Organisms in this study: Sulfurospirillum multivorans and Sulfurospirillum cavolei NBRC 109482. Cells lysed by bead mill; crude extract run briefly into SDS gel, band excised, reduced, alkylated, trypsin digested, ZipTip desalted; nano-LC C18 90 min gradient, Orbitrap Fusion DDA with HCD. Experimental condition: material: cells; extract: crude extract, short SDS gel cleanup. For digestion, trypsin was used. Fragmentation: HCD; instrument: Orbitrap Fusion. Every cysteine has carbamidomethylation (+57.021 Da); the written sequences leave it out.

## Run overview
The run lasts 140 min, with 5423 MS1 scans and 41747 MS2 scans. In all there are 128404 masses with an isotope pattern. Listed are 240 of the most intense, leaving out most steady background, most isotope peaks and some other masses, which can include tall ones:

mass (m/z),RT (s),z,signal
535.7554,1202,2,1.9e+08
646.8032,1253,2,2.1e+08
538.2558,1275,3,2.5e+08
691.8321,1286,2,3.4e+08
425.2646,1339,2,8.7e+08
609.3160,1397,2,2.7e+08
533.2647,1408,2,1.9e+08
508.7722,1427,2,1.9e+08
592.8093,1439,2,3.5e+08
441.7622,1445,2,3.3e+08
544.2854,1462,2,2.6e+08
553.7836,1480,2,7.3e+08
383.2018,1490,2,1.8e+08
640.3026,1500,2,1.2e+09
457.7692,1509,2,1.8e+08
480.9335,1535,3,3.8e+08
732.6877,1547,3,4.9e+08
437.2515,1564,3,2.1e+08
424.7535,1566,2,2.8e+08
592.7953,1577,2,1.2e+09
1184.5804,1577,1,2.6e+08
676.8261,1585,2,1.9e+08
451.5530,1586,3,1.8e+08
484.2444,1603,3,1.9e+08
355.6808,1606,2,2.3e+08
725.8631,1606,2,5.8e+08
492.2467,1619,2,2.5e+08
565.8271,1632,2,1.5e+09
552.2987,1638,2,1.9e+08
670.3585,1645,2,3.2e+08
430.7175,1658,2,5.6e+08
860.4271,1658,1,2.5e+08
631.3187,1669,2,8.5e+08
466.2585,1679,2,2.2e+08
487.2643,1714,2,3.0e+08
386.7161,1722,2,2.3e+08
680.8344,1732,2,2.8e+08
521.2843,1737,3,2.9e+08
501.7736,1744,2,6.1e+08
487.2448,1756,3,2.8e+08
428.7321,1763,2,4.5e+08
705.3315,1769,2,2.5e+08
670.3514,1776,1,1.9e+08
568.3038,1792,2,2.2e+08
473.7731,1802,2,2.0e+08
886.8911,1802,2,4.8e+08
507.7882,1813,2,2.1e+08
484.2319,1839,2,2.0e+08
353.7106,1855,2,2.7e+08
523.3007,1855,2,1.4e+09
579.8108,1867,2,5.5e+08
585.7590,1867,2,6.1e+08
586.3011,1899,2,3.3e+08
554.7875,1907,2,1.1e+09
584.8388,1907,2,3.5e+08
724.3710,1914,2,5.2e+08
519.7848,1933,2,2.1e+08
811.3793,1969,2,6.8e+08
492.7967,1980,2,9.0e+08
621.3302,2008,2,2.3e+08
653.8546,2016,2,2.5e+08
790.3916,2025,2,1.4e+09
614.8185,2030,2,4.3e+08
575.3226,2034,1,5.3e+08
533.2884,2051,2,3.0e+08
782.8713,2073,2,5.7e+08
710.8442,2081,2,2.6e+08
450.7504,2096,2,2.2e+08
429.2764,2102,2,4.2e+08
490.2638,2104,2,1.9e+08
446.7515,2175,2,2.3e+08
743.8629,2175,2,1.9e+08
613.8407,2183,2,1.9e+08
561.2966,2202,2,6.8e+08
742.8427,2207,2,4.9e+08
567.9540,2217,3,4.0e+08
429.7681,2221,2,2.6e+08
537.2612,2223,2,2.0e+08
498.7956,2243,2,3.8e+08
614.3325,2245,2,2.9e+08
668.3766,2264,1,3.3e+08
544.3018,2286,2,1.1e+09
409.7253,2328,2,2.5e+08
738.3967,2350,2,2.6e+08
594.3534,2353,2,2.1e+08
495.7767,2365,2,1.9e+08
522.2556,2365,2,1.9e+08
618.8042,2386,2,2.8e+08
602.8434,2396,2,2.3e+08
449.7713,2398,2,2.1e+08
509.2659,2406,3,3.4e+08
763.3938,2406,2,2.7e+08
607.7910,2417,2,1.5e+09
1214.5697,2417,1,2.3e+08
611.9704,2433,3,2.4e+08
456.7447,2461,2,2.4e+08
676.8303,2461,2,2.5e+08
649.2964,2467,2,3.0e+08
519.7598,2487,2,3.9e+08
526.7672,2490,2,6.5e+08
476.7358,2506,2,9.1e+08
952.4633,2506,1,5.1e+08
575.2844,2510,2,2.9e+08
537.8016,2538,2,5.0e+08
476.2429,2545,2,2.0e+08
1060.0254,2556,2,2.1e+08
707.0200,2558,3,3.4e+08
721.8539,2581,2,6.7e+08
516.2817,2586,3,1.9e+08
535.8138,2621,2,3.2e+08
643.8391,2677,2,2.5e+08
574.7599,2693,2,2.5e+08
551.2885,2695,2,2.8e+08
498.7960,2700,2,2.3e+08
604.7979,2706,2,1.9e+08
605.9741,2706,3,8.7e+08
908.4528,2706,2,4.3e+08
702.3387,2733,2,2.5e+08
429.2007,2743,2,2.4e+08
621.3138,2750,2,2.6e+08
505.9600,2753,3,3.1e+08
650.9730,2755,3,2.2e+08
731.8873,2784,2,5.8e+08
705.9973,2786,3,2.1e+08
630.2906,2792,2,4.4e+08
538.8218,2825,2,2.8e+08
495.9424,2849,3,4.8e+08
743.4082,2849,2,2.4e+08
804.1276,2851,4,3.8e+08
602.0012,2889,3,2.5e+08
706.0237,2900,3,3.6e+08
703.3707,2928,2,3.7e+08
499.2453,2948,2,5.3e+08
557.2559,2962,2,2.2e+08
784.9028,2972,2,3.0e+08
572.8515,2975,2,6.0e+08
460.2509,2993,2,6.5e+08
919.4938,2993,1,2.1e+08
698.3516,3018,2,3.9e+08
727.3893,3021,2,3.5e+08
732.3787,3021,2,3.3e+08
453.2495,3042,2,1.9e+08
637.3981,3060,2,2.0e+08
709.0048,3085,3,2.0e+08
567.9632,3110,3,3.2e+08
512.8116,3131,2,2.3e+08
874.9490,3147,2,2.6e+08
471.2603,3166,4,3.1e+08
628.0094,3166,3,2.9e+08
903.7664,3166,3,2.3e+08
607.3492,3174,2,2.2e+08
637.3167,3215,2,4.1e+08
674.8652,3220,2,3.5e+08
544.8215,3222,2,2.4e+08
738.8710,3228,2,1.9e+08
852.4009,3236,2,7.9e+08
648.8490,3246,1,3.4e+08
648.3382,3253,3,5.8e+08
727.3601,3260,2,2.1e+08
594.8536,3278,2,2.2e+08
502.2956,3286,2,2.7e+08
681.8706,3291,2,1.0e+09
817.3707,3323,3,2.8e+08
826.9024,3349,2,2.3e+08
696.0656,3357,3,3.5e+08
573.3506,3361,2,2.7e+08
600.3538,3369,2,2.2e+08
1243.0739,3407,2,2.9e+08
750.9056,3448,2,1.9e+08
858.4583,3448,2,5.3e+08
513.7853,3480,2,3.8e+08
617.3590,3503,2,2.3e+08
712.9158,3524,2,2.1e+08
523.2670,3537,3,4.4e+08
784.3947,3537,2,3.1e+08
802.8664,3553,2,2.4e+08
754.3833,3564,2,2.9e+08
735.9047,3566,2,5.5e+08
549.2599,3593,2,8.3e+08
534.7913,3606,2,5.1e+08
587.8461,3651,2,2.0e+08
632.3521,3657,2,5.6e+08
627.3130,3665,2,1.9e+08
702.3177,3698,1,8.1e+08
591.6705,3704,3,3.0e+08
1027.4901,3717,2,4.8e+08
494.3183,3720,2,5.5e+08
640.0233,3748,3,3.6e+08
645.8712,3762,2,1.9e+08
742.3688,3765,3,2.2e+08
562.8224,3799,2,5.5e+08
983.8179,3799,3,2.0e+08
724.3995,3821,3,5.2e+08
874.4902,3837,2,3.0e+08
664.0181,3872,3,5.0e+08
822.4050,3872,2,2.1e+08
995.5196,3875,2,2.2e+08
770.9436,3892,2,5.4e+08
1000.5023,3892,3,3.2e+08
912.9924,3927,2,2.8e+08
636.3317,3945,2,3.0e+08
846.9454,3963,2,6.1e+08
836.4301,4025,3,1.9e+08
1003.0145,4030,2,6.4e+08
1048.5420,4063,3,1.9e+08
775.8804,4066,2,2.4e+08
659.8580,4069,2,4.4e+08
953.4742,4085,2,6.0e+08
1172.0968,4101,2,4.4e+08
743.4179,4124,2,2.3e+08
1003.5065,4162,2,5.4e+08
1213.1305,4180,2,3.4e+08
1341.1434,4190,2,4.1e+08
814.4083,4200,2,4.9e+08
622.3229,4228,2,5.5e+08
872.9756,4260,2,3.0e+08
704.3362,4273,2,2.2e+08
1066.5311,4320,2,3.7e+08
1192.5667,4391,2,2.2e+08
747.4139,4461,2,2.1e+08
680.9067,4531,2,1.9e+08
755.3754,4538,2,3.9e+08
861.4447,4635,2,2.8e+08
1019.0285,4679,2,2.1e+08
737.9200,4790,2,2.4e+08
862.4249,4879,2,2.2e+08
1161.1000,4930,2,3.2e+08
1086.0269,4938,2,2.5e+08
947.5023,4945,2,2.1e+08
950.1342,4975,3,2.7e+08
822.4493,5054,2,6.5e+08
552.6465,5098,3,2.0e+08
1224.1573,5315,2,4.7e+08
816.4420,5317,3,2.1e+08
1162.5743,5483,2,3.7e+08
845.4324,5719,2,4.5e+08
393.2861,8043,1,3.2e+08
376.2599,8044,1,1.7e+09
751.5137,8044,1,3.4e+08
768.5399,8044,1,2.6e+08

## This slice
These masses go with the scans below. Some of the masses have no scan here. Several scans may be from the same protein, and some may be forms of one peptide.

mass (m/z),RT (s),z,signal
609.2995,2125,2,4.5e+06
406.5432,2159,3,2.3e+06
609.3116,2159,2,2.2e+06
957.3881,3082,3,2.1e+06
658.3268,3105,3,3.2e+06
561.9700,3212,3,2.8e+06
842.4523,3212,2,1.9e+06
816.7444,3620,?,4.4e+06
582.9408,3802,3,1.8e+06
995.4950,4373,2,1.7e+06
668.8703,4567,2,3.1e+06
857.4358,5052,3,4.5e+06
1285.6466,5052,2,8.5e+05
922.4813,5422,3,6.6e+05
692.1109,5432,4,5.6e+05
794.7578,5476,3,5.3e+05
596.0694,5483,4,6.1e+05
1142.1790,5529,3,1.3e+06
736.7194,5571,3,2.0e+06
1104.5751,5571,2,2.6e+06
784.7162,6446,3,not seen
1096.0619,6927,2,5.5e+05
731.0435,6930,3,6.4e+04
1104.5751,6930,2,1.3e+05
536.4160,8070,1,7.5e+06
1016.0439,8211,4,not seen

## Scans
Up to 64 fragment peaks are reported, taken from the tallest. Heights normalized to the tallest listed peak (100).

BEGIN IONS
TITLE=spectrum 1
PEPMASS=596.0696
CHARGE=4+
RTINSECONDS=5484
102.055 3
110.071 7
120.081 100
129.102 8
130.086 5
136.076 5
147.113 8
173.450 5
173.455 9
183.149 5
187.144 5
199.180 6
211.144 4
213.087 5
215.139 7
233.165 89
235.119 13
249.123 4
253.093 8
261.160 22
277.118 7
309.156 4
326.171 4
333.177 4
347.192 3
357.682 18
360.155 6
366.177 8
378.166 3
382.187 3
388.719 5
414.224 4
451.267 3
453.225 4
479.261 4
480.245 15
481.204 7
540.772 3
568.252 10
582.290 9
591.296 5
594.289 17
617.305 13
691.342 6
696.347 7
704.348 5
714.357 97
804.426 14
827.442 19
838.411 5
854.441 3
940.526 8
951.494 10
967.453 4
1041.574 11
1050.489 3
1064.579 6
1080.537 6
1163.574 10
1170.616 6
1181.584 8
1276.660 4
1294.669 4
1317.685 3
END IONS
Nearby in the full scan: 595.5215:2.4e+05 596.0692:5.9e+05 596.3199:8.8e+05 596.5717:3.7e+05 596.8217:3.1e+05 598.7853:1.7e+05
Proposed peptides:
  FIIDIHDPLFETLLPHFADK (secure)
From: 6-carboxy-5,6,7,8-tetrahydropterin synthase (queD, A0AA86AN84)
Annotated peaks: immonium E at 102.055; immonium H at 110.071; immonium F at 120.081; y1-H2O at 129.102; y1-NH3 at 130.086; y1 at 147.113; internal-PL-CO at 183.149; internal-TL-CO at 187.144; internal-PL at 211.144; internal-DP at 213.087; internal-TL at 215.139; a2 at 233.165; internal-PH at 235.119; internal-FE-CO at 249.123; internal-HD at 253.093; b2 at 261.160; internal-FE at 277.118; y5 2+ at 309.156; internal-DPL at 326.171; y3 at 333.177; y6 2+ at 357.682; internal-FET-H2O at 360.155; internal-DIH at 366.177; internal-FET at 378.166; internal-PHF at 382.187; y7 2+ at 414.224; internal-PHFA at 453.225; internal-IDIH at 479.261; y4 at 480.245; internal-DIHD at 481.204; internal-PHFAD at 568.252; y5 at 617.305; y6-H2O at 696.347; y6 at 714.357; y7 at 827.442; b7 at 854.441; y8 at 940.526; b8 at 951.494; y9 at 1041.574; b9 at 1064.579; y10 at 1170.616; y11 at 1317.685

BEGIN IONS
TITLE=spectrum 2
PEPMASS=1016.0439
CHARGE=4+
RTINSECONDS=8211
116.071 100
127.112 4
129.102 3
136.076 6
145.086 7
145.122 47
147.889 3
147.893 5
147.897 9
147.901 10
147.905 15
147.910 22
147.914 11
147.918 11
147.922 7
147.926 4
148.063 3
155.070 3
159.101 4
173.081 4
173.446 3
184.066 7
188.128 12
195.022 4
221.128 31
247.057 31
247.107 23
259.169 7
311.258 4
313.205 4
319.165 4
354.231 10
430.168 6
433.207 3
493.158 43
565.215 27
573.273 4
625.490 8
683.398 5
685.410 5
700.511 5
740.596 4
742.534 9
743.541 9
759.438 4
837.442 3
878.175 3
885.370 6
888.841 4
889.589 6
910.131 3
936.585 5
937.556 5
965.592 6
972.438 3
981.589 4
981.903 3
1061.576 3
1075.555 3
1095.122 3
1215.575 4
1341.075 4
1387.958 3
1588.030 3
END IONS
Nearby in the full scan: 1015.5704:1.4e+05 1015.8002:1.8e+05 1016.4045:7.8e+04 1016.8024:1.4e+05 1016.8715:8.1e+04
Proposed peptides: no reliable match

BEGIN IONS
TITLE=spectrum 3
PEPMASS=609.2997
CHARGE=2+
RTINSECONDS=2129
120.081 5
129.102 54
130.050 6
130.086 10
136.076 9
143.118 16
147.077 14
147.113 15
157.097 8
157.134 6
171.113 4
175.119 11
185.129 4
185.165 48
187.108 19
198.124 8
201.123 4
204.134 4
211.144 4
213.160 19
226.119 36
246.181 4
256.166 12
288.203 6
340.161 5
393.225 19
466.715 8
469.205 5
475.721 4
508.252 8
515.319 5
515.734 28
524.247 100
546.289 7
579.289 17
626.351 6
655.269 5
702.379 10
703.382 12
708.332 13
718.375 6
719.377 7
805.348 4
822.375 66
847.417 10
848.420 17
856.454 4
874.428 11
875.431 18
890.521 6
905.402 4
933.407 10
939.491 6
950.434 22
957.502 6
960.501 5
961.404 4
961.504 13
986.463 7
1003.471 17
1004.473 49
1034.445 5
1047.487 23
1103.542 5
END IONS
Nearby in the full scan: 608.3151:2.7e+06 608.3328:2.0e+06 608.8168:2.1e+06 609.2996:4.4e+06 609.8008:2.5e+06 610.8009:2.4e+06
Proposed peptides:
  GLPQNEADFAR (secure)
From: Mu-like prophage protein gp29 (SMUL_1788, A0AA86DYB3)
Annotated peaks: immonium F at 120.081; a2 at 143.118; b2 at 171.113; y1 at 175.119; internal-PQN at 340.161; y3 at 393.225; y8-H2O 2+ at 466.715; internal-PQNE at 469.205; y8 2+ at 475.721; y4 at 508.252; y9-NH3 2+ at 515.734; y9 2+ at 524.247; y5 at 579.289; internal-PQNEAD at 655.269; y6 at 708.332; y7-NH3 at 805.348; y7 at 822.375; y8-NH3 at 933.407; y8 at 950.434; y9 at 1047.487

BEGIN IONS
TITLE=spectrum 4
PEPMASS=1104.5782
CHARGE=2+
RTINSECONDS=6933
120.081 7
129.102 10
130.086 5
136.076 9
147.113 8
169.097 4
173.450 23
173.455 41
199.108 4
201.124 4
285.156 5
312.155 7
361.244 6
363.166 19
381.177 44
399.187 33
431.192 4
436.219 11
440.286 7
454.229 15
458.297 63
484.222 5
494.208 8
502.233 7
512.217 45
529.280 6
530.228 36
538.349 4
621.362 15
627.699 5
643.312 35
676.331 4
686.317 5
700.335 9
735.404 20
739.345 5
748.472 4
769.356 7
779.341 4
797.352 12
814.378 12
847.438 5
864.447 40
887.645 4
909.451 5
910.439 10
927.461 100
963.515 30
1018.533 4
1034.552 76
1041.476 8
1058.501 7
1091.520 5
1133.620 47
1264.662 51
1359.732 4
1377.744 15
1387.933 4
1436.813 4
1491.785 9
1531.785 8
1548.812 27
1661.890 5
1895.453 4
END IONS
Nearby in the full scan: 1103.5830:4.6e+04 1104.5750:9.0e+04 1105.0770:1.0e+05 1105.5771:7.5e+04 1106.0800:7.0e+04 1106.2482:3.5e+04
Proposed peptides:
  QLSSMLGNLMVAVENYPTLK (secure)
From: LemA protein (SMUL_3294, A0AA86E0Z2)
Annotated peaks: y1-H2O at 129.102; y1-NH3 at 130.086; immonium Y at 136.076; y1 at 147.113; internal-PT at 199.108; internal-LS at 201.124; internal-LGN at 285.156; b3-NH3 at 312.155; y3 at 361.244; b4-NH3 at 399.187; y4-H2O at 440.286; y4 at 458.297; b5-NH3 at 530.228; y5 at 621.362; b6-NH3 at 643.312; b7-NH3 at 700.335; y6 at 735.404; b8-NH3 at 814.378; y7 at 864.447; b9-NH3 at 927.461; y8 at 963.515; y9 at 1034.552; b10-NH3 at 1058.501; y10 at 1133.620; y11 at 1264.662; y12-H2O at 1359.732; y12 at 1377.744; y13 at 1491.785; y14-NH3 at 1531.785; y14 at 1548.812; y15 at 1661.890

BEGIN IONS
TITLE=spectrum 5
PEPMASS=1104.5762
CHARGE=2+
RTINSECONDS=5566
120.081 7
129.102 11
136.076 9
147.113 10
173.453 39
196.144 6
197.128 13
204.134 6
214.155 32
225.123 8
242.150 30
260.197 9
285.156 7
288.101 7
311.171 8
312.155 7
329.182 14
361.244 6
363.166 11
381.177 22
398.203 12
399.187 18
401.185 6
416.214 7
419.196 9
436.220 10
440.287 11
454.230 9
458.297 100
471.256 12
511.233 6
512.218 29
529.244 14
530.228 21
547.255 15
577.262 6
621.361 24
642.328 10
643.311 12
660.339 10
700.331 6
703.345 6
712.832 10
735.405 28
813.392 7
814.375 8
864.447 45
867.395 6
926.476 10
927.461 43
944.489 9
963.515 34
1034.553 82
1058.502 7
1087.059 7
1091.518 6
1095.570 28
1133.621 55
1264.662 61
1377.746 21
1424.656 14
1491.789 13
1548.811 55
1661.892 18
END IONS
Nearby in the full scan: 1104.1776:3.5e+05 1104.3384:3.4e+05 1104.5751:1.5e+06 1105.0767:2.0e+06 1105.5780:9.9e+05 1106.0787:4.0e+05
Same precursor as scan 4, but 23 min earlier. The peaks in common include scan 4's y8, y9, y10, y11, y12, y13, y14 and y15.
Proposed peptides:
  QLSSMLGNLMVAVENYPTLK (secure)
From: LemA protein (SMUL_3294, A0AA86E0Z2)
Annotated peaks: y1-H2O at 129.102; immonium Y at 136.076; y1 at 147.113; a2 at 214.155; b2-NH3 at 225.123; b2 at 242.150; y2 at 260.197; internal-LGN at 285.156; b3-H2O at 311.171; b3-NH3 at 312.155; b3 at 329.182; y3 at 361.244; b4-H2O at 398.203; b4-NH3 at 399.187; b4 at 416.214; internal-LSSM at 419.196; y4-H2O at 440.287; y4 at 458.297; b5-H2O at 529.244; b5-NH3 at 530.228; b5 at 547.255; y5 at 621.361; b6-H2O at 642.328; b6-NH3 at 643.311; b6 at 660.339; b7-NH3 at 700.331; y6 at 735.405; b8-H2O at 813.392; b8-NH3 at 814.375; y7 at 864.447; b9-H2O at 926.476; b9-NH3 at 927.461; b9 at 944.489; y8 at 963.515; y9 at 1034.553; b10-NH3 at 1058.502; prec-H2O 2+ at 1095.570; y10 at 1133.621; y11 at 1264.662; y12 at 1377.746; y13 at 1491.789; y14 at 1548.811; y15 at 1661.892

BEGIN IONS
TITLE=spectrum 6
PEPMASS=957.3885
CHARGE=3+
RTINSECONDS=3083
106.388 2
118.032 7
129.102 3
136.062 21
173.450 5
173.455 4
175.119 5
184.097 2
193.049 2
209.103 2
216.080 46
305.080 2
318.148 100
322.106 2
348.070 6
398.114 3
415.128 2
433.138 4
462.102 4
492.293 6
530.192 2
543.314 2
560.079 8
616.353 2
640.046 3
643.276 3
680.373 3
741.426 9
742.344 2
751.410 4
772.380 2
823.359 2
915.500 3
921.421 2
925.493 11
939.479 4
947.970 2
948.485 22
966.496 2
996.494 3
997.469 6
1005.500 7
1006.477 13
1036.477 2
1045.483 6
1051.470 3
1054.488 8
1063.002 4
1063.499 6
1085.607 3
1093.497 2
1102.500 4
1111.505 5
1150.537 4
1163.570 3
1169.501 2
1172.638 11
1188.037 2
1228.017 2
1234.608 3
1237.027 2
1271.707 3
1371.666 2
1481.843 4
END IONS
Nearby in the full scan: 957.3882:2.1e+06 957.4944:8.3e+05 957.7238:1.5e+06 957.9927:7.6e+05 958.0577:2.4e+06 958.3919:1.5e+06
Proposed peptides: unknown

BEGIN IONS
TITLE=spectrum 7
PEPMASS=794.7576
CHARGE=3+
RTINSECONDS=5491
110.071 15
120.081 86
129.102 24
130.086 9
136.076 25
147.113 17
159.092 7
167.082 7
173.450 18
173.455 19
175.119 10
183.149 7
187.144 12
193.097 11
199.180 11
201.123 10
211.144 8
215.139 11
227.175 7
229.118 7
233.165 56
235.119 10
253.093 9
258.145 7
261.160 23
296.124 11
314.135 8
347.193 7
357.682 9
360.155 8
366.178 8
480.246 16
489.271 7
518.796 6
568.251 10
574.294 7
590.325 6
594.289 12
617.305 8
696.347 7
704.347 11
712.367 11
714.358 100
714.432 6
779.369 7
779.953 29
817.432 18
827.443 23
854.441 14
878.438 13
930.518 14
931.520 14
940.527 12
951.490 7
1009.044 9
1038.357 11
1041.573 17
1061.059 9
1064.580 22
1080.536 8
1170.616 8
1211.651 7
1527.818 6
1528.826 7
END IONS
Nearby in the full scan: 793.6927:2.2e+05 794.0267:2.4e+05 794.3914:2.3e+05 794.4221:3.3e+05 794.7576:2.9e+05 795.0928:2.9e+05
Proposed peptides:
  FIIDIHDPLFETLLPHFADK isolated at M+1 (secure)
From: 6-carboxy-5,6,7,8-tetrahydropterin synthase (queD, A0AA86AN84)
Annotated peaks: immonium H at 110.071; immonium F at 120.081; y1-H2O at 129.102; y1-NH3 at 130.086; y1 at 147.113; internal-PL-CO at 183.149; internal-TL-CO at 187.144; internal-II-CO at 199.180; internal-ID-CO at 201.123; internal-PL at 211.144; internal-TL at 215.139; internal-II at 227.175; internal-ID at 229.118; a2 at 233.165; internal-PH at 235.119; internal-HD at 253.093; b2 at 261.160; y6 2+ at 357.682; internal-DIH at 366.178; y4 at 480.246; b4 at 489.271; internal-PHFAD at 568.251; y5 at 617.305; y6-H2O at 696.347; b12-H2O 2+ at 712.367; y6 at 714.358; y7 at 827.443; b7 at 854.441; y8 at 940.527; b8 at 951.490; y9 at 1041.573; y18 2+ at 1061.059; b9 at 1064.580; y10 at 1170.616; b10 at 1211.651; y13 at 1527.818; y13 isotope at 1528.826

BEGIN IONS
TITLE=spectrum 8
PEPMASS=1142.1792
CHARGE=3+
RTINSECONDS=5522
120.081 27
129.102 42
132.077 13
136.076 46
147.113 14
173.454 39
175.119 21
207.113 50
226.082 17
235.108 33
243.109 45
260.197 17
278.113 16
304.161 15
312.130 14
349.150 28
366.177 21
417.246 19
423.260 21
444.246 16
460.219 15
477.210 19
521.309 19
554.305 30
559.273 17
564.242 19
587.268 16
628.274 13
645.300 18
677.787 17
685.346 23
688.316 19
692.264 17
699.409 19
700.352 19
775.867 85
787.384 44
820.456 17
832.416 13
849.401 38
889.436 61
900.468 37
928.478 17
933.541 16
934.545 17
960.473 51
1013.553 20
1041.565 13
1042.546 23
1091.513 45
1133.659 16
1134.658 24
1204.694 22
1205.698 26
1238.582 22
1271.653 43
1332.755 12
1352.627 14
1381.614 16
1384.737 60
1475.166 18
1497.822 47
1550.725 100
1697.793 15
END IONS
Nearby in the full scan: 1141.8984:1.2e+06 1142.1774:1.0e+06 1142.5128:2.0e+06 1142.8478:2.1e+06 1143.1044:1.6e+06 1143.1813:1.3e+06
Proposed peptides:
  AYNQSVNDYNNAIEMFPTNFMAGFMHLER (secure)
From: LemA protein (SMUL_3294, A0AA86E0Z2)
Annotated peaks: immonium F at 120.081; immonium Y at 136.076; y1 at 175.119; a2 at 207.113; b2 at 235.108; internal-NQ at 243.109; internal-YN at 278.113; y2 at 304.161; b3 at 349.150; y3 at 417.246; internal-FPTN at 460.219; b4 at 477.210; y4 at 554.305; b5 at 564.242; b6-H2O at 645.300; y5 at 685.346; y13 2+ at 775.867; y6 at 832.416; y14 2+ at 849.401; y7 at 889.436; y8 at 960.473; y9 at 1091.513; y10 at 1238.582; y11 at 1352.627; y23 2+ at 1381.614; y13 at 1550.725; y14 at 1697.793
Looks chimeric with: TDKYNAAGNAGIGYDGGM(ox)FGLQASLIDLAGFGLK, 3+, precursor 1141.23. Ions: y1 at 147.113; y2 at 260.197; y5 at 521.309; y8 at 820.456; y9 at 933.541; y11 at 1133.659; y12 at 1204.694; y13 at 1332.755

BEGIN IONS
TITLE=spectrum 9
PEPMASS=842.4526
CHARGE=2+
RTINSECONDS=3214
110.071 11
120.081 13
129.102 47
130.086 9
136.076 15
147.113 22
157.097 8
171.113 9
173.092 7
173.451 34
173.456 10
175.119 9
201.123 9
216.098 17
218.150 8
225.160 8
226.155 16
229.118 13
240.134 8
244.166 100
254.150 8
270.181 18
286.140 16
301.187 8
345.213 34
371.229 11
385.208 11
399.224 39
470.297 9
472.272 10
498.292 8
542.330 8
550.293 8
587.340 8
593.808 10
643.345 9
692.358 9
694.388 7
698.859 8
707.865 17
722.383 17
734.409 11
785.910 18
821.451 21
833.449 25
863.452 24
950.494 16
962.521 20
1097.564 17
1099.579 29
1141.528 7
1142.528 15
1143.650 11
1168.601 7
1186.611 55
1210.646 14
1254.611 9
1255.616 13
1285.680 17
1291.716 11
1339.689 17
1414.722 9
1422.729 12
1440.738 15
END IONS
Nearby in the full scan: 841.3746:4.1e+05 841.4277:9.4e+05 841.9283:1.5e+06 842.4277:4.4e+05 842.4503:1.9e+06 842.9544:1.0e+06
Proposed peptides:
  LGVEVSHVEFLETPK (secure)
From: 6-carboxy-5,6,7,8-tetrahydropterin synthase (queD, A0AA86AN84)
Annotated peaks: immonium H at 110.071; immonium F at 120.081; y1-H2O at 129.102; y1-NH3 at 130.086; y1 at 147.113; internal-GV at 157.097; b2 at 171.113; internal-VE-CO at 201.123; y2-H2O at 226.155; internal-VE at 229.118; y2 at 244.166; b3 at 270.181; internal-GVE at 286.140; y3 at 345.213; a4 at 371.229; internal-GVEV at 385.208; b4 at 399.224; a5 at 470.297; b5 at 498.292; y9 2+ at 550.293; y5 at 587.340; y10 2+ at 593.808; y11 2+ at 643.345; a7 at 694.388; y12-H2O 2+ at 698.859; y12 2+ at 707.865; b7 at 722.383; y6 at 734.409; y14 2+ at 785.910; b8 at 821.451; prec-H2O 2+ at 833.449; y7 at 863.452; b9 at 950.494; y8 at 962.521; b10 at 1097.564; y9 at 1099.579; y10-H2O at 1168.601; y10 at 1186.611; b11 at 1210.646; y11 at 1285.680; b12 at 1339.689; y12 at 1414.722; b13-H2O at 1422.729; b13 at 1440.738

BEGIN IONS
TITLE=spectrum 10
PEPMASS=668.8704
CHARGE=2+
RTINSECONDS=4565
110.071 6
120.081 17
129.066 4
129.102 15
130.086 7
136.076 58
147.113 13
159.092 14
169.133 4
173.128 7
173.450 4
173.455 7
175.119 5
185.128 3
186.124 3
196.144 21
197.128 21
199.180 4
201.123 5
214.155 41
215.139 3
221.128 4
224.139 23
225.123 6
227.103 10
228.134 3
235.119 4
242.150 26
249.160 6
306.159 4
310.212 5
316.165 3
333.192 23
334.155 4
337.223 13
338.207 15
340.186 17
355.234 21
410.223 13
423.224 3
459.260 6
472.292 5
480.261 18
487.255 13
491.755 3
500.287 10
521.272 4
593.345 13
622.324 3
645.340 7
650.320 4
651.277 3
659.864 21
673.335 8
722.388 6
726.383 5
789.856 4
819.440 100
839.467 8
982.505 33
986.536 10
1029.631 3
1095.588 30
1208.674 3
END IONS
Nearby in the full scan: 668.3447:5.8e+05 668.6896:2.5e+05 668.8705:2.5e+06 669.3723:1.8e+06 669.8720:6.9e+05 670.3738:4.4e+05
Proposed peptides:
  QLLYPELFWK (secure)
From: Mu-like prophage protein gp29 (SMUL_1788, A0AA86DYB3)
Annotated peaks: immonium F at 120.081; y1-H2O at 129.102; y1-NH3 at 130.086; immonium Y at 136.076; y1 at 147.113; immonium W at 159.092; a2 at 214.155; b2-H2O at 224.139; b2-NH3 at 225.123; internal-PE at 227.103; b2 at 242.150; internal-FW-CO at 306.159; y2-NH3 at 316.165; y2 at 333.192; internal-FW at 334.155; b3-H2O at 337.223; b3-NH3 at 338.207; internal-PEL at 340.186; b3 at 355.234; y6 2+ at 410.223; y3 at 480.261; internal-PELF at 487.255; y7 2+ at 491.755; b4-H2O at 500.287; y4 at 593.345; prec-H2O 2+ at 659.864; internal-PELFW at 673.335; y5 at 722.388; b6-H2O at 726.383; y6 at 819.440; b7-H2O at 839.467; y7 at 982.505; b8-H2O at 986.536; y8 at 1095.588; y9 at 1208.674

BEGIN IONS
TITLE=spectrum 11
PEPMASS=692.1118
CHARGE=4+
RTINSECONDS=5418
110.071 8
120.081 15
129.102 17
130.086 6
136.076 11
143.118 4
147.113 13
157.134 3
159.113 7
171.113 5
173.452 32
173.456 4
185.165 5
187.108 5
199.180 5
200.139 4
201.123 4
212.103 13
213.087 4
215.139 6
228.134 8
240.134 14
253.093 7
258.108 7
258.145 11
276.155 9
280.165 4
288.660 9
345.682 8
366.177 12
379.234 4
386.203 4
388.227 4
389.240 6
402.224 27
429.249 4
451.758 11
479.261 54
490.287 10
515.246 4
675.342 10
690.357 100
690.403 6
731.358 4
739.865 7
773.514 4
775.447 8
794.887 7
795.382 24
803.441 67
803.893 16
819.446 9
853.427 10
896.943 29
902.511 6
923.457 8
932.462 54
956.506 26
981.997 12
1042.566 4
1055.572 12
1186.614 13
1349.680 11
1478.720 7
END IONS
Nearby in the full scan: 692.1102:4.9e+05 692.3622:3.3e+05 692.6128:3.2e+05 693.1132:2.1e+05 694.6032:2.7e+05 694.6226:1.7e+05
Proposed peptides:
  HDLLPNLVASVQEYMVHESITLEK (secure)
From: LemA protein (SMUL_3294, A0AA86E0Z2)
Annotated peaks: immonium H at 110.071; y1-H2O at 129.102; y1-NH3 at 130.086; immonium Y at 136.076; internal-VA-CO at 143.118; y1 at 147.113; internal-SV-CO at 159.113; internal-VA at 171.113; internal-SV at 187.108; internal-NL-CO at 200.139; internal-SI at 201.123; internal-PN at 212.103; internal-IT at 215.139; internal-NL at 228.134; b4 2+ at 240.134; b2 at 253.093; internal-QE at 258.108; y2-H2O at 258.145; y2 at 276.155; b5 2+ at 288.660; b6 2+ at 345.682; b3 at 366.177; internal-ASVQ at 386.203; y3 at 389.240; b7 2+ at 402.224; b8 2+ at 451.758; b4 at 479.261; y4 at 490.287; y11 2+ at 675.342; b6 at 690.357; y6 at 690.403; y12-NH3 2+ at 731.358; y12 2+ at 739.865; a7 at 775.447; y13-H2O 2+ at 794.887; y13-NH3 2+ at 795.382; b7 at 803.441; y13 2+ at 803.893; y7 at 819.446; y14 2+ at 853.427; y15 2+ at 896.943; b8 at 902.511; y16-H2O 2+ at 923.457; y16 2+ at 932.462; y8 at 956.506; y17 2+ at 981.997; b10-H2O at 1042.566; y9 at 1055.572; y10 at 1186.614; y11 at 1349.680; y12 at 1478.720

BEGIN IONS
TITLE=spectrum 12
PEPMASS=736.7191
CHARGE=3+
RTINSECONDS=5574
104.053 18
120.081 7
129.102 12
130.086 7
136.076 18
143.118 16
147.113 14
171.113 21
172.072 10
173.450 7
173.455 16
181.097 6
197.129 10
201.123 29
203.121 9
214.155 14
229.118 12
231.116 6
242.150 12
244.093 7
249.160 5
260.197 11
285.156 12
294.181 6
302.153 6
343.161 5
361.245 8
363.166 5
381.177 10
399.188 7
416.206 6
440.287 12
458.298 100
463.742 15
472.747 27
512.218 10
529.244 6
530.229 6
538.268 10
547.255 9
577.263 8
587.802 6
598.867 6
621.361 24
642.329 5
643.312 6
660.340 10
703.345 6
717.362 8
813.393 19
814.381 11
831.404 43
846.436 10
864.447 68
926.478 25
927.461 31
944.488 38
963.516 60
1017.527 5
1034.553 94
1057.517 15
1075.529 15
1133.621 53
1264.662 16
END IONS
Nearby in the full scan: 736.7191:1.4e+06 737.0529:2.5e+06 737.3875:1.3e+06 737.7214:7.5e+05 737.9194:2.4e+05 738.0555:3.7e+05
The same neutral mass as scan 5, in a different charge state and at about the same time. Recurring here: that scan's y3, y4, y5, y7, y8, y9, y10 and y11.
Proposed peptides:
  QLSSMLGNLMVAVENYPTLK (secure)
From: LemA protein (SMUL_3294, A0AA86E0Z2)
Annotated peaks: immonium M at 104.053; y1-H2O at 129.102; y1-NH3 at 130.086; immonium Y at 136.076; internal-LG-CO at 143.118; y1 at 147.113; internal-LG at 171.113; internal-GN at 172.072; internal-LS at 201.123; internal-MV-CO at 203.121; a2 at 214.155; internal-VE at 229.118; internal-MV at 231.116; b2 at 242.150; internal-EN at 244.093; y2 at 260.197; internal-LGN at 285.156; internal-MLG at 302.153; internal-VEN at 343.161; y3 at 361.245; b4-NH3 at 399.188; y4-H2O at 440.287; y4 at 458.298; b5-H2O at 529.244; b5-NH3 at 530.229; b5 at 547.255; y5 at 621.361; b6-H2O at 642.329; b6-NH3 at 643.312; b6 at 660.340; b7 at 717.362; b8-H2O at 813.393; b8-NH3 at 814.381; b8 at 831.404; y7-H2O at 846.436; y7 at 864.447; b9-H2O at 926.478; b9-NH3 at 927.461; b9 at 944.488; y8 at 963.516; y9-NH3 at 1017.527; y9 at 1034.553; b10-H2O at 1057.517; b10 at 1075.529; y10 at 1133.621; y11 at 1264.662

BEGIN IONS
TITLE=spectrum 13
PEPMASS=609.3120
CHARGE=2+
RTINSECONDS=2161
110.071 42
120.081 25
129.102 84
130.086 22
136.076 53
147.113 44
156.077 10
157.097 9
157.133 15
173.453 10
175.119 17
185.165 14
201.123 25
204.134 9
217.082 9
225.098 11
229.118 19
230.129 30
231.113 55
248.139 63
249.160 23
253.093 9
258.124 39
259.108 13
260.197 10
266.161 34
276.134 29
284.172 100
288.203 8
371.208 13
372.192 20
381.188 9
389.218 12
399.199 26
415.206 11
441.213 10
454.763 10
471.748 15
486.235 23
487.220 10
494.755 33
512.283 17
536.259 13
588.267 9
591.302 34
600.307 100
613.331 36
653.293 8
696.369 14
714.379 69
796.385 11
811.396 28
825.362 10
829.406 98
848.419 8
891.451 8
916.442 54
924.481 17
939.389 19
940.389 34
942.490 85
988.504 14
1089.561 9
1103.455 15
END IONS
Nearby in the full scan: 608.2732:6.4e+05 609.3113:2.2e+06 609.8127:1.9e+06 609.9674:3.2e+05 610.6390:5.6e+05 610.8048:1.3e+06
Proposed peptides:
  QFLDTTLDHK (secure)
From: 6-carboxy-5,6,7,8-tetrahydropterin synthase (queD, A0AA86AN84)
Annotated peaks: immonium H at 110.071; immonium F at 120.081; y1-H2O at 129.102; y1-NH3 at 130.086; y1 at 147.113; internal-LD-CO at 201.123; internal-DT at 217.082; internal-DH-CO at 225.098; internal-LD at 229.118; a2 at 248.139; internal-DH at 253.093; b2-H2O at 258.124; b2-NH3 at 259.108; y2-H2O at 266.161; b2 at 276.134; y2 at 284.172; b3-H2O at 371.208; b3-NH3 at 372.192; y3-H2O at 381.188; b3 at 389.218; y3 at 399.199; y7 2+ at 415.206; y8 2+ at 471.748; b4-H2O at 486.235; b4-NH3 at 487.220; y4 at 512.283; b9 2+ at 536.259; b5-NH3 at 588.267; prec-H2O 2+ at 600.307; y5 at 613.331; y6-H2O at 696.369; y6 at 714.379; y7-H2O at 811.396; y7 at 829.406; b8-H2O at 916.442; y8-H2O at 924.481; y8 at 942.490; y9 at 1089.561

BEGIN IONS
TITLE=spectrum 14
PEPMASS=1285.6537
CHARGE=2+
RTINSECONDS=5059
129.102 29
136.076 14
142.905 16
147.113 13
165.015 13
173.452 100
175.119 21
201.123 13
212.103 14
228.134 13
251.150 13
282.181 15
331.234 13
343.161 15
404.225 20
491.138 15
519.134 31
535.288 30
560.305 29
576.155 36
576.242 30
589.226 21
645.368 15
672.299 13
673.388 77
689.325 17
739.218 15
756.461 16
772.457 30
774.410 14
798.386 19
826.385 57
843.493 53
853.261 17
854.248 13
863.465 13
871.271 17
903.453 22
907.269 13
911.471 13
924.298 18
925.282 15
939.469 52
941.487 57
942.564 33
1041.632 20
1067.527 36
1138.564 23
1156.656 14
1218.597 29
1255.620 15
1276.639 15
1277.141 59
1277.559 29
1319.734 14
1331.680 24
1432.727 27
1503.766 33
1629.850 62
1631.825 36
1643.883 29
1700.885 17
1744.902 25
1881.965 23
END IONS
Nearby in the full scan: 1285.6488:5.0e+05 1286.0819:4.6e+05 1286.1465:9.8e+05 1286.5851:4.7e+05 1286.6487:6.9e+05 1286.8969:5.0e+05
Proposed peptides:
  ANENFLHLQATLSEVEEQISAAR (probable)
From: LemA protein (SMUL_3294, A0AA86E0Z2)
Annotated peaks: y1 at 175.119; y4 at 404.225; b5 at 576.242; y6 at 645.368; b6-NH3 at 672.299; b6 at 689.325; y7 at 774.410; a7 at 798.386; b7 at 826.385; y8 at 903.453; a8 at 911.471; b8 at 939.469; y17 2+ at 941.487; b9 at 1067.527; b10 at 1138.564; y11 at 1218.597; prec-H2O 2+ at 1276.639; prec-NH3 2+ at 1277.141; y12 at 1331.680; y13 at 1432.727; y14 at 1503.766; y15 at 1631.825; y16 at 1744.902; y17 at 1881.965

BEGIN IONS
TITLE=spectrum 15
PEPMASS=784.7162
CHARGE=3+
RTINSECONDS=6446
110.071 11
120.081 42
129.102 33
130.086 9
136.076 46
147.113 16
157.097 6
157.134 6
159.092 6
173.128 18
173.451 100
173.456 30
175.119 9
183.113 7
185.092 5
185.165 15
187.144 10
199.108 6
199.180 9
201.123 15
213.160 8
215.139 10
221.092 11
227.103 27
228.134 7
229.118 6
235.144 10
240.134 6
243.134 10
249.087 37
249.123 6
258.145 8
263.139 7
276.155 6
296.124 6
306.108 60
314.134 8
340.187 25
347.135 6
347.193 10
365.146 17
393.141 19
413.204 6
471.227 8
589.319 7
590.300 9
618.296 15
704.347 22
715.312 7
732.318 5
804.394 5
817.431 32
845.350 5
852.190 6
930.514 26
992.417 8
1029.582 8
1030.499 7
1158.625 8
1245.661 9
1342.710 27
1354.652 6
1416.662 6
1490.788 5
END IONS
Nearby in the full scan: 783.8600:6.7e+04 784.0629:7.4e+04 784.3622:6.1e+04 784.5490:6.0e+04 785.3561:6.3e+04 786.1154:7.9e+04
Proposed peptides: unidentified

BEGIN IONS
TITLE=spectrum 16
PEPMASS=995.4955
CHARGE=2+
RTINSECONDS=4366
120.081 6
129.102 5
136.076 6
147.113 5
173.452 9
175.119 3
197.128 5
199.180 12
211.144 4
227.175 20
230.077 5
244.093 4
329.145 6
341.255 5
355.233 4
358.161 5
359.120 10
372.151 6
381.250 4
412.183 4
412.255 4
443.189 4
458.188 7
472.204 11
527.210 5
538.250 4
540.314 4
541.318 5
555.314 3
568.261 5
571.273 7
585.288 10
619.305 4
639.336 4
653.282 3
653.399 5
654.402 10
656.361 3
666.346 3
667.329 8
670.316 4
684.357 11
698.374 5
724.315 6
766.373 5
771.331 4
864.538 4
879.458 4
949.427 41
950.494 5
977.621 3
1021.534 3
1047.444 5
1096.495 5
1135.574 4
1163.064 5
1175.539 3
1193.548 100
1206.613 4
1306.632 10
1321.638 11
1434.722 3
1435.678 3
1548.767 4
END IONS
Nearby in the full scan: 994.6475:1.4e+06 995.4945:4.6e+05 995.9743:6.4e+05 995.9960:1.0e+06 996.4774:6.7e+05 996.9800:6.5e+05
Proposed peptides:
  LLVNDEIPFPQADDFEK (secure)
From: Mu-like prophage protein gp29 (SMUL_1788, A0AA86DYB3)
Annotated peaks: immonium F at 120.081; y1-H2O at 129.102; y1 at 147.113; a2 at 199.180; internal-IP at 211.144; b2 at 227.175; internal-ND at 230.077; internal-VND at 329.145; internal-DEI at 358.161; internal-NDE at 359.120; internal-PQAD at 412.183; internal-VNDE at 458.188; internal-NDEI at 472.204; internal-PQADD at 527.210; y4 at 538.250; b5 at 555.314; y5 at 653.282; a6 at 656.361; b6-H2O at 666.346; b6-NH3 at 667.329; b6 at 684.357; y6 at 724.315; y8 at 949.427; y9 at 1096.495; y10-H2O at 1175.539; y10 at 1193.548; y11 at 1306.632; b13-H2O at 1434.722; y12 at 1435.678

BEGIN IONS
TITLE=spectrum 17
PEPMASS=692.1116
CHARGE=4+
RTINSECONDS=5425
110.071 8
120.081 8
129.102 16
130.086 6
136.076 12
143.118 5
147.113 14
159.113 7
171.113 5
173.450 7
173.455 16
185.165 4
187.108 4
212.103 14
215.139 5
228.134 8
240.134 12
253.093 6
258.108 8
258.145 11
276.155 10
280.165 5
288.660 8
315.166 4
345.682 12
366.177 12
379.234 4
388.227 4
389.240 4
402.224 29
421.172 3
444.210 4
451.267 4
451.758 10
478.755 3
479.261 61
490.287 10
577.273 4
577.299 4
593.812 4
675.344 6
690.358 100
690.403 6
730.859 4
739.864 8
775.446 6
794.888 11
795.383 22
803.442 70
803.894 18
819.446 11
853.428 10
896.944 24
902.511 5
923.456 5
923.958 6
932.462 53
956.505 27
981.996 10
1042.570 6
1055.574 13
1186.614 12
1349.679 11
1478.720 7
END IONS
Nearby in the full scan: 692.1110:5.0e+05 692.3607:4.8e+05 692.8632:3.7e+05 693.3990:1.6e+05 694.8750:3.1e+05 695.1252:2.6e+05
The same precursor as scan 11 and at about the same time. Recurring here: scan 11's y11 2+, y12, y12 2+, y13 2+, y14 2+, y15 2+, y16 2+ and y17 2+.
Proposed peptides:
  HDLLPNLVASVQEYMVHESITLEK (secure)
From: LemA protein (SMUL_3294, A0AA86E0Z2)
Annotated peaks: immonium H at 110.071; y1-H2O at 129.102; y1-NH3 at 130.086; immonium Y at 136.076; internal-VA-CO at 143.118; y1 at 147.113; internal-SV-CO at 159.113; internal-VA at 171.113; internal-SV at 187.108; internal-PN at 212.103; internal-IT at 215.139; internal-NL at 228.134; b4 2+ at 240.134; b2 at 253.093; internal-QE at 258.108; y2-H2O at 258.145; y2 at 276.155; b5 2+ at 288.660; internal-SVQ at 315.166; b6 2+ at 345.682; b3 at 366.177; y3 at 389.240; b7 2+ at 402.224; internal-QEY at 421.172; internal-SVQE at 444.210; a4 at 451.267; b8 2+ at 451.758; y8 2+ at 478.755; b4 at 479.261; y4 at 490.287; y10 2+ at 593.812; y11 2+ at 675.344; b6 at 690.358; y6 at 690.403; y12-H2O 2+ at 730.859; y12 2+ at 739.864; a7 at 775.446; y13-H2O 2+ at 794.888; y13-NH3 2+ at 795.383; b7 at 803.442; y13 2+ at 803.894; y7 at 819.446; y14 2+ at 853.428; y15 2+ at 896.944; b8 at 902.511; y16-H2O 2+ at 923.456; y16-H2O 2+ isotope at 923.958; y16 2+ at 932.462; y8 at 956.505; y17 2+ at 981.996; b10-H2O at 1042.570; y9 at 1055.574; y10 at 1186.614; y11 at 1349.679; y12 at 1478.720

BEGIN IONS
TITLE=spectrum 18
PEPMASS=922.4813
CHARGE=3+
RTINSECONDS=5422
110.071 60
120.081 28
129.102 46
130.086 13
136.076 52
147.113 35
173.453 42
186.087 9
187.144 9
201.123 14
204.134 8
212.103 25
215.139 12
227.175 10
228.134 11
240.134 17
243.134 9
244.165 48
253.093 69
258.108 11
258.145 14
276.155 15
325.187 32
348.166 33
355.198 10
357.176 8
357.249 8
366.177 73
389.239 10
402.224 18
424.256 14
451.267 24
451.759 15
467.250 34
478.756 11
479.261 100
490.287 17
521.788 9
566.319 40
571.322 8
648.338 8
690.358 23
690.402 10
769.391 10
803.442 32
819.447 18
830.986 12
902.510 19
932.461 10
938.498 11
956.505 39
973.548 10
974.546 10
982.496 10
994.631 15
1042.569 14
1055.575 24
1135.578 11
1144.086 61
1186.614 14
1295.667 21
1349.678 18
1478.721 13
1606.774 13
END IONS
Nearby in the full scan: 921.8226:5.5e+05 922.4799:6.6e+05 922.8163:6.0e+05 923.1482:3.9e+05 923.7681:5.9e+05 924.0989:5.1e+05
The same neutral mass as scan 11, at another charge and at about the same time. The peaks in common include scan 11's y6, y7, y8, y9, y10, y11, y12 and y16 2+.
Proposed peptides:
  HDLLPNLVASVQEYMVHESITLEK (secure)
From: LemA protein (SMUL_3294, A0AA86E0Z2)
Annotated peaks: immonium H at 110.071; y1-H2O at 129.102; y1-NH3 at 130.086; immonium Y at 136.076; y1 at 147.113; internal-IT-CO at 187.144; internal-SI at 201.123; internal-PN at 212.103; internal-IT at 215.139; internal-LL at 227.175; internal-NL at 228.134; b4 2+ at 240.134; internal-LE at 243.134; b2 at 253.093; internal-QE at 258.108; y2-H2O at 258.145; y2 at 276.155; internal-LPN at 325.187; b3-H2O at 348.166; internal-VQE at 357.176; b3 at 366.177; y3 at 389.239; b7 2+ at 402.224; internal-PNLV at 424.256; a4 at 451.267; b8 2+ at 451.759; y8 2+ at 478.756; b4 at 479.261; y4 at 490.287; b10-H2O 2+ at 521.788; b11-H2O 2+ at 571.322; b6 at 690.358; y6 at 690.402; b7 at 803.442; y7 at 819.447; b8 at 902.510; y16 2+ at 932.461; y8-H2O at 938.498; y8 at 956.505; b9 at 973.548; b9 isotope at 974.546; b10-H2O at 1042.569; y9 at 1055.575; y20-NH3 2+ at 1135.578; y20 2+ at 1144.086; y10 at 1186.614; y11 at 1349.678; y12 at 1478.721; y13 at 1606.774

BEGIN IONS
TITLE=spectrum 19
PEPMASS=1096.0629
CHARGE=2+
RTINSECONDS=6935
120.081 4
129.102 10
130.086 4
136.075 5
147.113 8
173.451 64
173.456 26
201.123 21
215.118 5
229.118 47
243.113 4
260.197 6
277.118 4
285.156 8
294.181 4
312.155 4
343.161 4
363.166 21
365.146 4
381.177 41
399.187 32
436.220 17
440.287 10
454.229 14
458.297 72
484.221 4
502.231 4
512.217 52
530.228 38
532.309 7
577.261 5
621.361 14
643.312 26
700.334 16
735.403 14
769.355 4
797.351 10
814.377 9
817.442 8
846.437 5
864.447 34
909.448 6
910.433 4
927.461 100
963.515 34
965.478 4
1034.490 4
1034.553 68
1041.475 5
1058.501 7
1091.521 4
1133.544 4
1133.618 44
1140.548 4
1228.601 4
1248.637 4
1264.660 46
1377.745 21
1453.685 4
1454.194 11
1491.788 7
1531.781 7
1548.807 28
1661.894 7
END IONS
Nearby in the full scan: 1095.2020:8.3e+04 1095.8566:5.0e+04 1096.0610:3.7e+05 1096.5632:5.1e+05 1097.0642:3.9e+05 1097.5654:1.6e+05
Relative to scan 12, the neutral mass is about 17.02 Da lighter. The peaks in common include scan 12's y2, y4, y5, y7, y8, y9, y10 and y11. Moved by the same mass: scan 12's b5 to 530.228, b6 to 643.312, b7 to 700.334, b8 to 814.377, b9 to 927.461.
Proposed peptides:
  (pyro)-QLSSMLGNLMVAVENYPTLK (secure)
From: LemA protein (SMUL_3294, A0AA86E0Z2)
Annotated peaks: y1-H2O at 129.102; y1-NH3 at 130.086; immonium Y at 136.075; y1 at 147.113; internal-LS at 201.123; internal-VE at 229.118; y2 at 260.197; internal-LGN at 285.156; b3 at 312.155; internal-VEN at 343.161; b4-H2O at 381.177; b4 at 399.187; y4-H2O at 440.287; y4 at 458.297; a5 at 502.231; b5-H2O at 512.217; b5 at 530.228; y5 at 621.361; b6 at 643.312; b7 at 700.334; y6 at 735.403; b8-NH3 at 797.351; b8 at 814.377; y7-H2O at 846.437; y7 at 864.447; b9-H2O at 909.448; b9-NH3 at 910.433; b9 at 927.461; y8 at 963.515; y9 at 1034.553; b10-NH3 at 1041.475; b10 at 1058.501; y10 at 1133.618; b11-NH3 at 1140.548; b12 at 1228.601; y11 at 1264.660; y12 at 1377.745; y13 at 1491.788; y14-NH3 at 1531.781; y14 at 1548.807; y15 at 1661.894

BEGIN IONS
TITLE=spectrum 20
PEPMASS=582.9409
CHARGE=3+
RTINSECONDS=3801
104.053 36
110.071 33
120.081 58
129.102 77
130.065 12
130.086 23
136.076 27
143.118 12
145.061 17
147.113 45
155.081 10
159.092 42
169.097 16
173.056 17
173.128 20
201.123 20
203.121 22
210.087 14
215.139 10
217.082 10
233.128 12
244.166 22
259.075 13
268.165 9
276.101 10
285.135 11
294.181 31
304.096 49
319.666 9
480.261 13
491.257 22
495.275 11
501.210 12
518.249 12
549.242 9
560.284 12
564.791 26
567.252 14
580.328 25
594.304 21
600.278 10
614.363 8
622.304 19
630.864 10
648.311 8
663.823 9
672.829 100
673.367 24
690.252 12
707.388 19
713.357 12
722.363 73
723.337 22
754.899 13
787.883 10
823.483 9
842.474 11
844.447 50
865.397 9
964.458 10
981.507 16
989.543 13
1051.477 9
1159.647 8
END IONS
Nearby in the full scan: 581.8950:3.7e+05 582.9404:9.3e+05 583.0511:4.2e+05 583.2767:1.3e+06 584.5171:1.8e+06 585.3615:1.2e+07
Proposed peptides:
  DGMVTDFHHLNWFK (secure)
From: 6-carboxy-5,6,7,8-tetrahydropterin synthase (queD, A0AA86AN84)
Annotated peaks: immonium M at 104.053; immonium H at 110.071; immonium F at 120.081; y1-H2O at 129.102; y1-NH3 at 130.086; a2 at 145.061; y1 at 147.113; immonium W at 159.092; b2 at 173.056; internal-VT-CO at 173.128; internal-VT at 201.123; internal-TD at 217.082; a3 at 276.101; internal-FH at 285.135; y2 at 294.181; b3 at 304.096; y3 at 480.261; y7 2+ at 491.257; internal-TDFH at 501.210; y8 2+ at 564.791; y4 at 594.304; y9 2+ at 622.304; y10-H2O 2+ at 663.823; y10 2+ at 672.829; y5 at 707.388; y11-H2O 2+ at 713.357; y11 2+ at 722.363; y12 2+ at 787.883; y6 at 844.447; y7 at 981.507

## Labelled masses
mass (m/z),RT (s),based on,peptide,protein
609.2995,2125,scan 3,GLPQNEADFAR,Mu-like prophage protein gp29 (A0AA86DYB3)
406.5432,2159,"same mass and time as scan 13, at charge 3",QFLDTTLDHK,queD
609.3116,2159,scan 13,QFLDTTLDHK,queD
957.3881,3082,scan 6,no label,-
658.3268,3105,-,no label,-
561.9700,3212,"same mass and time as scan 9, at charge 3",LGVEVSHVEFLETPK,queD
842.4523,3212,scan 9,LGVEVSHVEFLETPK,queD
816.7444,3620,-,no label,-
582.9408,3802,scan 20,DGMVTDFHHLNWFK,queD
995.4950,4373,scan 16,LLVNDEIPFPQADDFEK,Mu-like prophage protein gp29 (A0AA86DYB3)
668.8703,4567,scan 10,QLLYPELFWK,Mu-like prophage protein gp29 (A0AA86DYB3)
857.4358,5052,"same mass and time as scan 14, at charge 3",ANENFLHLQATLSEVEEQISAAR,LemA protein (A0AA86E0Z2)
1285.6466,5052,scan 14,ANENFLHLQATLSEVEEQISAAR,LemA protein (A0AA86E0Z2)
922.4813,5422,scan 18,HDLLPNLVASVQEYMVHESITLEK,LemA protein (A0AA86E0Z2)
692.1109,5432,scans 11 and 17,HDLLPNLVASVQEYMVHESITLEK,LemA protein (A0AA86E0Z2)
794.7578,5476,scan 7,FIIDIHDPLFETLLPHFADK isolated at M+1,queD
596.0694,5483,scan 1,FIIDIHDPLFETLLPHFADK,queD
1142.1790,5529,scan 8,AYNQSVNDYNNAIEMFPTNFMAGFMHLER,LemA protein (A0AA86E0Z2)
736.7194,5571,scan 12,QLSSMLGNLMVAVENYPTLK,LemA protein (A0AA86E0Z2)
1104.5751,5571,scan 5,QLSSMLGNLMVAVENYPTLK,LemA protein (A0AA86E0Z2)
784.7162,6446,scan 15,no label,-
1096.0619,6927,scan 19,(pyro)-QLSSMLGNLMVAVENYPTLK,LemA protein (A0AA86E0Z2)
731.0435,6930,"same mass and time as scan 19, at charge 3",(pyro)-QLSSMLGNLMVAVENYPTLK,LemA protein (A0AA86E0Z2)
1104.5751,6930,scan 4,QLSSMLGNLMVAVENYPTLK,LemA protein (A0AA86E0Z2)
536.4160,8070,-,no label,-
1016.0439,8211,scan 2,no label,-

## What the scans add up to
- Scans 1, 7, 9, 13 and 20: 4 peptides of 6-carboxy-5,6,7,8-tetrahydropterin synthase (queD, A0AA86AN84). These scans cover residues 55-98 and 157-171 of its 180 residues.
- Scans 3, 10 and 16: 3 peptides of Mu-like prophage protein gp29 (SMUL_1788, A0AA86DYB3). These scans cover residues 193-202, 265-281 and 370-380 of its 411 residues.
- Scans 4, 5, 8, 11, 12, 14, 17, 18 and 19: 4 peptides of LemA protein (SMUL_3294, A0AA86E0Z2). These scans cover residues 44-67, 91-133 and 135-163 of its 185 residues.